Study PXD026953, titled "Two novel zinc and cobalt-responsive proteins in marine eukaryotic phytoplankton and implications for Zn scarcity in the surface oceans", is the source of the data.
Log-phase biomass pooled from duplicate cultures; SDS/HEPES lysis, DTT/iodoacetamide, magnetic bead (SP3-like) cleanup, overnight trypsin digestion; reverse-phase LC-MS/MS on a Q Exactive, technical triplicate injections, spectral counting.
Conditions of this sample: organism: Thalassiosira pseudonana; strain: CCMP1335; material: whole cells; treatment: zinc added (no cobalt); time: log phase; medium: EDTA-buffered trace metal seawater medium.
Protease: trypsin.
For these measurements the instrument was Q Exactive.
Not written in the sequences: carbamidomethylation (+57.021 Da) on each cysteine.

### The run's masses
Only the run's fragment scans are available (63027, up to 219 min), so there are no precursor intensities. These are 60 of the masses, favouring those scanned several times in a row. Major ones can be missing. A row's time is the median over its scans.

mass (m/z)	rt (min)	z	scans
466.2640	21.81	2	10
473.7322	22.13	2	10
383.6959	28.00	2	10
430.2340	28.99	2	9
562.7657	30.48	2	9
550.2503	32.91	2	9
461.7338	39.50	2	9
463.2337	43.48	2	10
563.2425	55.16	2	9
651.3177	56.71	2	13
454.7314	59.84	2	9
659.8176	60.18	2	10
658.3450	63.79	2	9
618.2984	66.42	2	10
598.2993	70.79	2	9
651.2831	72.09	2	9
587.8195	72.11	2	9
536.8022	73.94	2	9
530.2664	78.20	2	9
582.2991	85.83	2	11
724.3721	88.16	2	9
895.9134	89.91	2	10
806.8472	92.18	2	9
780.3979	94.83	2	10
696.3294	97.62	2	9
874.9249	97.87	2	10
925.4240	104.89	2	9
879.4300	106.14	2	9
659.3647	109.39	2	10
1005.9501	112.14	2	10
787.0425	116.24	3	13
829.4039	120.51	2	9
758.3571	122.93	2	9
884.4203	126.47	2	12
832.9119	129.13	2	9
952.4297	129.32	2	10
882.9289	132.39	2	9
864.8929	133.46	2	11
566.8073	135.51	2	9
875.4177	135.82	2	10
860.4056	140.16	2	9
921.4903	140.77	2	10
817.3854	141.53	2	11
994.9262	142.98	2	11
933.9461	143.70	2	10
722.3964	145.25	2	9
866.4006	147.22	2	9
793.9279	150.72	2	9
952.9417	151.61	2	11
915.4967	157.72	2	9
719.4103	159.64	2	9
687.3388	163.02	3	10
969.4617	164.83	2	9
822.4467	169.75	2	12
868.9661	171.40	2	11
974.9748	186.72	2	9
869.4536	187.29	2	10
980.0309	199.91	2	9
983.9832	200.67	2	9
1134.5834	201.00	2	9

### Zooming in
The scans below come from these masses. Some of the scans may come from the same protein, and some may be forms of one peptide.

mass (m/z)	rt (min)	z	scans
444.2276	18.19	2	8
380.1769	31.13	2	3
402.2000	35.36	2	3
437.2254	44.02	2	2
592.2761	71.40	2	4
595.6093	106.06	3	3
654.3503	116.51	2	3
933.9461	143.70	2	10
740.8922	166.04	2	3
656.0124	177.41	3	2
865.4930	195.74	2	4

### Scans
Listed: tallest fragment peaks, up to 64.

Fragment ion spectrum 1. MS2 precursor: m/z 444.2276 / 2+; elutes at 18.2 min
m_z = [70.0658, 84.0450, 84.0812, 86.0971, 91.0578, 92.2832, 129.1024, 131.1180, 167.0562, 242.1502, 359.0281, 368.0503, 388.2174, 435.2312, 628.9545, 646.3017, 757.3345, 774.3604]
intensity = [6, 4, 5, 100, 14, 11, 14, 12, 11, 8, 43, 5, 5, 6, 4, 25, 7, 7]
Explained peaks: {"388.2174": "y4", "646.3017": "y6 +EE", "774.3604": "y7 +Q", "242.1502": "b2 +IQ", "129.1024": "y1-H2O", "757.3345": "y7-NH3", "70.0658": "imm(P)", "84.0450": "imm(E-H2O)", "84.0812": "imm(K-NH3)", "86.0971": "imm(L/I)"}
Candidates:
1. IQEESGPK [probable]
Protein: Serine hydroxymethyltransferase (THAPSDRAFT_26031, B8CCS6, Thalassiosira pseudonana)

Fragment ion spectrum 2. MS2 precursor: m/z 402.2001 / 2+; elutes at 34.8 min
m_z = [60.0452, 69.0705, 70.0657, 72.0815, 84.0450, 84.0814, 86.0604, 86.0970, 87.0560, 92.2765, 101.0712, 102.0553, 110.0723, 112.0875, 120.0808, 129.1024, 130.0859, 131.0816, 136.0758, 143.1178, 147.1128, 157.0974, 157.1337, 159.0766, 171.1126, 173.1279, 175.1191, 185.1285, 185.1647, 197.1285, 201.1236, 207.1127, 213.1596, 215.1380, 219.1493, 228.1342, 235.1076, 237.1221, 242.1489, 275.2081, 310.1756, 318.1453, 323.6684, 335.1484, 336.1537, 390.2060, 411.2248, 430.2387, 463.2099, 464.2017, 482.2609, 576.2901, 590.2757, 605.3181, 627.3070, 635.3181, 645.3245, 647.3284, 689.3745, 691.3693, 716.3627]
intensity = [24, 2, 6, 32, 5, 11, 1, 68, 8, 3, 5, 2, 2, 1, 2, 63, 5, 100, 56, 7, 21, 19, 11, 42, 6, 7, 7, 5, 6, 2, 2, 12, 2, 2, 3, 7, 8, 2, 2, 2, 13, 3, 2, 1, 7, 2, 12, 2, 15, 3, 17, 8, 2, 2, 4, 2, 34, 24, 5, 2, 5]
Explained peaks: {"147.1128": "y1 +K", "310.1756": "y2 +Y", "411.2248": "y3 +T", "482.2609": "y4 +A", "645.3245": "y5 +Y", "716.3627": "y6 +A", "159.0766": "b2 +SA", "129.1024": "y1-H2O", "130.0859": "y1-NH3", "60.0452": "a1", "131.0816": "a2", "207.1127": "internal AY-CO", "235.1076": "internal AY", "318.1453": "internal YAT-H2O", "336.1537": "internal YAT", "84.0814": "imm(K-NH3)", "136.0758": "imm(Y)"}
Candidates:
1. SAYATYK [probable]
Protein: Photosystem II Psb31 protein domain-containing protein (THAPSDRAFT_24769, B8CC14, Thalassiosira pseudonana)

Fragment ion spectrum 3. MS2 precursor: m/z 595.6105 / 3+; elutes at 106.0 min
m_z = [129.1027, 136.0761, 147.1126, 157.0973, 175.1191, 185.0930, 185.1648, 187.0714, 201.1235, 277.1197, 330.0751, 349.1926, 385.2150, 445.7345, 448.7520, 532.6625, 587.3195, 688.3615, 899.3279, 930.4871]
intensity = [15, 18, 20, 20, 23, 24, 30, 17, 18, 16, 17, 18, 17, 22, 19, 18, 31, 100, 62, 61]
Explained peaks: {"147.1126": "y1 +K", "385.2150": "y3 +TH", "587.3195": "y5 +TT", "688.3615": "y6 +T", "185.0930": "b2 +SP", "899.3279": "b7", "129.1027": "y1-H2O", "157.0973": "a2", "201.1235": "internal VT", "277.1197": "internal FE", "136.0761": "imm(Y)"}
Candidates:
1. SPFEYCDVVTTTTHK [probable]
Protein: Serine hydroxymethyltransferase (THAPSDRAFT_26031, B8CCS6, Thalassiosira pseudonana)

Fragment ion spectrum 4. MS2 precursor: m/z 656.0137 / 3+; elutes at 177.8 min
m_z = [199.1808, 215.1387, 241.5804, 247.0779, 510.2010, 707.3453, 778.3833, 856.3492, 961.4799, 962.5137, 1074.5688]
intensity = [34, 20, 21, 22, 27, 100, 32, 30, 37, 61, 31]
Explained peaks: {"707.3453": "y7", "778.3833": "y8 +A", "961.4799": "b9", "1074.5688": "b10 +I"}
Candidates:
1. DASLFKPAMIIAGGSAYPR isolated at M+1 [possible]
Protein: Serine hydroxymethyltransferase (THAPSDRAFT_26031, B8CCS6, Thalassiosira pseudonana), if the peptide is right

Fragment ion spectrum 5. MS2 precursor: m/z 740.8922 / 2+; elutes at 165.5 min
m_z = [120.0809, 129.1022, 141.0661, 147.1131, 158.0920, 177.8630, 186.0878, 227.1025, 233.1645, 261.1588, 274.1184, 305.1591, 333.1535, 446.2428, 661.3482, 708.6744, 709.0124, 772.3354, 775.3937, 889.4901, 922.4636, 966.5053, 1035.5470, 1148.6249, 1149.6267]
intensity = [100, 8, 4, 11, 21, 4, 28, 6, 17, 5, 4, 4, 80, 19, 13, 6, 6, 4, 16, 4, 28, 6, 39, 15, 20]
Explained peaks: {"147.1131": "y1 +K", "661.3482": "y7", "775.3937": "y8 +N", "922.4636": "y9 +F", "1035.5470": "y10 +L", "186.0878": "b2 +NA", "333.1535": "b3 +F", "446.2428": "b4 +I", "1148.6249": "b11", "129.1022": "y1-H2O", "158.0920": "a2", "305.1591": "a3", "233.1645": "internal FI-CO", "261.1588": "internal FI", "120.0809": "imm(F)", "1149.6267": "b11 isotope"}
Candidates:
1. NAFILFNSGAIADK [confident]
Protein: Photosystem II Psb31 protein domain-containing protein (THAPSDRAFT_24769, B8CC14, Thalassiosira pseudonana)

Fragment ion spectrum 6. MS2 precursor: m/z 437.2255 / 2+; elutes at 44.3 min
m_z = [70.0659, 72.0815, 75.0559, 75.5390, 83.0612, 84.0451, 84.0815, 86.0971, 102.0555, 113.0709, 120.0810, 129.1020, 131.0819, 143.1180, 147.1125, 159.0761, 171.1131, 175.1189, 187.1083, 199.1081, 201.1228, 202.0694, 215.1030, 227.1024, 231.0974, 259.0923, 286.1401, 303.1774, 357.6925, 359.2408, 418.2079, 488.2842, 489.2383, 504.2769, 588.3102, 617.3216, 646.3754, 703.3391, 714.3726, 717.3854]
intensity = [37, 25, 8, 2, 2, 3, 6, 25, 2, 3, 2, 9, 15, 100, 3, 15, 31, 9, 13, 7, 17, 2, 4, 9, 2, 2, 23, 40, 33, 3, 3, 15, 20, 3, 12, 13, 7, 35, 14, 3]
Explained peaks: no assignments
Candidates: unassigned

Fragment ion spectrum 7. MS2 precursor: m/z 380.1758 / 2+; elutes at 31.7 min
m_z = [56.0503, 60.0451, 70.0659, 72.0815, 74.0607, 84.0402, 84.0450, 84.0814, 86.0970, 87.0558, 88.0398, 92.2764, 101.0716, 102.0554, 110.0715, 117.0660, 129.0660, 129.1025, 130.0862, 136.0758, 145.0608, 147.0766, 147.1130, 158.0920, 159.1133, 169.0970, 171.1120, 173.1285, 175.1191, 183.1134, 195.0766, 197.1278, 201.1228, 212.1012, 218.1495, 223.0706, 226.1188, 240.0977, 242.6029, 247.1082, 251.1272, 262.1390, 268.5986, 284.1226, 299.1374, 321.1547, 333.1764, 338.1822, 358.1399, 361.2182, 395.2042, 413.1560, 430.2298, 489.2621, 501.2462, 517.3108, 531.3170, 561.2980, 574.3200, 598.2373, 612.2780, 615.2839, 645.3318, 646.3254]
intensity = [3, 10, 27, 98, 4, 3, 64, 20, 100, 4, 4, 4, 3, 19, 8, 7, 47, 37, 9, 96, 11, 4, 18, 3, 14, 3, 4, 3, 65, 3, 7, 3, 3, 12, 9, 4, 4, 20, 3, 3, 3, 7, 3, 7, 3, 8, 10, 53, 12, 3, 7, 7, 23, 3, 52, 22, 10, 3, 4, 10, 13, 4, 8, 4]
Explained peaks: {"175.1191": "y1 +R", "338.1822": "y2 +Y", "395.2042": "y3 +G", "615.2839": "y5 +GY", "145.0608": "b2 +SG", "158.0920": "y1-NH3", "321.1547": "y2-NH3", "60.0451": "a1", "117.0660": "a2", "136.0758": "imm(Y)"}
Candidates:
1. SGGYGYR [possible]
Protein: Uncharacterized protein (THAPSDRAFT_24761, B8CBZ7, Thalassiosira pseudonana), if the peptide is right

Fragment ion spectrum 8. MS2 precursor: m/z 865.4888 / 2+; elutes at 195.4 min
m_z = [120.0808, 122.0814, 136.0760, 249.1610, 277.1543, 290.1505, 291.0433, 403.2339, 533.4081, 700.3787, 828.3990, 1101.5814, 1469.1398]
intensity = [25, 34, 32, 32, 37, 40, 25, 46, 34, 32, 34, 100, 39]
Explained peaks: {"1101.5814": "y11", "290.1505": "b3 +AFA", "403.2339": "b4 +L", "120.0808": "imm(F)"}
Candidates:
1. AFALILPGESTLAEAVK [possible]
Protein: Membrane alanine aminopeptidase (THAPSDRAFT_261756, B8BXM0, Thalassiosira pseudonana), if the peptide is right

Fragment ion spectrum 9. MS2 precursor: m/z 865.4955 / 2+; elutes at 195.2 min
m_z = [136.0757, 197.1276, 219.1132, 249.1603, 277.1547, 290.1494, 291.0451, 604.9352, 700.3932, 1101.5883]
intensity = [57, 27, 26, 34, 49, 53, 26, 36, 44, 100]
Explained peaks: {"1101.5883": "y11", "219.1132": "b2 +AF", "290.1494": "b3 +A"}
Candidates:
1. AFALILPGESTLAEAVK [possible]
Protein: Membrane alanine aminopeptidase (THAPSDRAFT_261756, B8BXM0, Thalassiosira pseudonana), if the peptide is right

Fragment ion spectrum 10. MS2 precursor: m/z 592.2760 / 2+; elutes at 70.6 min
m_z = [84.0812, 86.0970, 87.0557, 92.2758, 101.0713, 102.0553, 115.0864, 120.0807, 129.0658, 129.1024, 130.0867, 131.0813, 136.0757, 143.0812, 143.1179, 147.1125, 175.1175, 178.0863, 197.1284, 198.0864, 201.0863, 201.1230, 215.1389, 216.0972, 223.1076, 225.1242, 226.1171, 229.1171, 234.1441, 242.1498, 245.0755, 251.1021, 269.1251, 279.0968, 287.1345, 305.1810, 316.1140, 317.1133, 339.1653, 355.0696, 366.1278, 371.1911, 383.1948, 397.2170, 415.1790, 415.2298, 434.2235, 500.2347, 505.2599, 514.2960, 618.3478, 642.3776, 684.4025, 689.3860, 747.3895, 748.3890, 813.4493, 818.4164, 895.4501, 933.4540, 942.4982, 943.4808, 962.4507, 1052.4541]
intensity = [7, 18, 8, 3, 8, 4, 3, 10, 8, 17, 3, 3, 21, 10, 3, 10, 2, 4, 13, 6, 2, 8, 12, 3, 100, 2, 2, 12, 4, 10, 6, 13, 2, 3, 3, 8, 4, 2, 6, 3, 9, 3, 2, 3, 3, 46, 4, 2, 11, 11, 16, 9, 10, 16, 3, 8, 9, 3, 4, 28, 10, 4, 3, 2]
Explained peaks: {"147.1125": "y1 +K", "234.1441": "y2 +S", "305.1810": "y3 +A", "434.2235": "y4 +E", "505.2599": "y5 +A", "618.3478": "y6 +L", "689.3860": "y7 +A", "818.4164": "y8 +E", "933.4540": "y9 +D", "251.1021": "b2 +SY", "366.1278": "b3 +D", "129.1024": "y1-H2O", "130.0867": "y1-NH3", "223.1076": "a2", "201.0863": "internal EA", "245.0755": "internal DE", "279.0968": "internal YD", "316.1140": "internal DEA", "84.0812": "imm(K-NH3)", "86.0970": "imm(L/I)", "102.0553": "imm(E)", "136.0757": "imm(Y)"}
Candidates:
1. SYDEALAEASK [confident]
Protein: Homoserine dehydrogenase (THAPSDRAFT_40655, B8C240, Thalassiosira pseudonana)

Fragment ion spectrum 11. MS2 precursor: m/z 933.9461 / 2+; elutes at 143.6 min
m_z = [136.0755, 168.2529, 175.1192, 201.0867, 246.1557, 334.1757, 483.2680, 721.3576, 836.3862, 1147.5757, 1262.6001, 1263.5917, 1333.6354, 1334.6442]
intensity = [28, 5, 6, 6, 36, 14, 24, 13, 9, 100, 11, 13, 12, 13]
Explained peaks: {"175.1192": "y1 +R", "246.1557": "y2 +A", "721.3576": "y7", "836.3862": "y8 +D", "1147.5757": "y11 +PTL", "1262.6001": "y12 +D", "1333.6354": "y13 +A", "334.1757": "b3 +LGY", "201.0867": "internal AE", "136.0755": "imm(Y)", "1334.6442": "y13 isotope"}
Candidates:
1. LGYAEADPTLDVGGFDAR [probable]
Protein: Homoserine dehydrogenase (THAPSDRAFT_40655, B8C240, Thalassiosira pseudonana)

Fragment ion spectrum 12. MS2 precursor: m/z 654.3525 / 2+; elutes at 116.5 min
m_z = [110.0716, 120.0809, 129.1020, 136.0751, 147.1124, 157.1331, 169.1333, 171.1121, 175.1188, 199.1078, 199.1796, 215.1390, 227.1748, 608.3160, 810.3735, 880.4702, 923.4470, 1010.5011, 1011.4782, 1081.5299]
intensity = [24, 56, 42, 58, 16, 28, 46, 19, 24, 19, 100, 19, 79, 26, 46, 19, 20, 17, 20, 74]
Explained peaks: {"175.1188": "y1 +R", "608.3160": "y5", "810.3735": "y7 +SD", "923.4470": "y8 +L", "1010.5011": "y9 +S", "1081.5299": "y10 +A", "227.1748": "b2 +LL", "199.1796": "a2", "120.0809": "imm(F)"}
Candidates:
1. LLASLSDGTQFR [confident]
Protein: Homoserine dehydrogenase (THAPSDRAFT_40655, B8C240, Thalassiosira pseudonana)

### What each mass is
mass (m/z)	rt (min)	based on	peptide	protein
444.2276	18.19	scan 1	IQEESGPK	Serine hydroxymethyltransferase (B8CCS6)
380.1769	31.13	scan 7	SGGYGYR (only a guess)	Uncharacterized protein (B8CBZ7), if the peptide is right
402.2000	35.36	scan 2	SAYATYK	Photosystem II Psb31 protein domain-containing protein (B8CC14)
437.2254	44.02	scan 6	not assigned	-
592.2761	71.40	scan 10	SYDEALAEASK	Homoserine dehydrogenase (B8C240)
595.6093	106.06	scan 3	SPFEYCDVVTTTTHK	Serine hydroxymethyltransferase (B8CCS6)
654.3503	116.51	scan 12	LLASLSDGTQFR	Homoserine dehydrogenase (B8C240)
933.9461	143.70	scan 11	LGYAEADPTLDVGGFDAR	Homoserine dehydrogenase (B8C240)
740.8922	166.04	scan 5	NAFILFNSGAIADK	Photosystem II Psb31 protein domain-containing protein (B8CC14)
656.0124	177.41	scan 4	DASLFKPAMIIAGGSAYPR isolated at M+1 (uncertain)	Serine hydroxymethyltransferase (B8CCS6), if the peptide is right
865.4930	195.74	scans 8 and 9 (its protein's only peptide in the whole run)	AFALILPGESTLAEAVK (uncertain)	Membrane alanine aminopeptidase (B8BXM0), if the peptide is right (rests on one peptide)

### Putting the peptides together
- Scans 1 and 3: 2 peptides of Serine hydroxymethyltransferase (THAPSDRAFT_26031, B8CCS6, Thalassiosira pseudonana). These scans cover residues 247-261 and 427-434 of its 476 residues. Scan 4 may belong here too.
- Scans 2 and 5: 2 peptides of Photosystem II Psb31 protein domain-containing protein (THAPSDRAFT_24769, B8CC14, Thalassiosira pseudonana). These scans cover residues 94-107 and 134-140 of its 176 residues.
- Scans 10, 11 and 12: 3 peptides of Homoserine dehydrogenase (THAPSDRAFT_40655, B8C240, Thalassiosira pseudonana). These scans cover residues 123-134 and 182-210 of its 435 residues.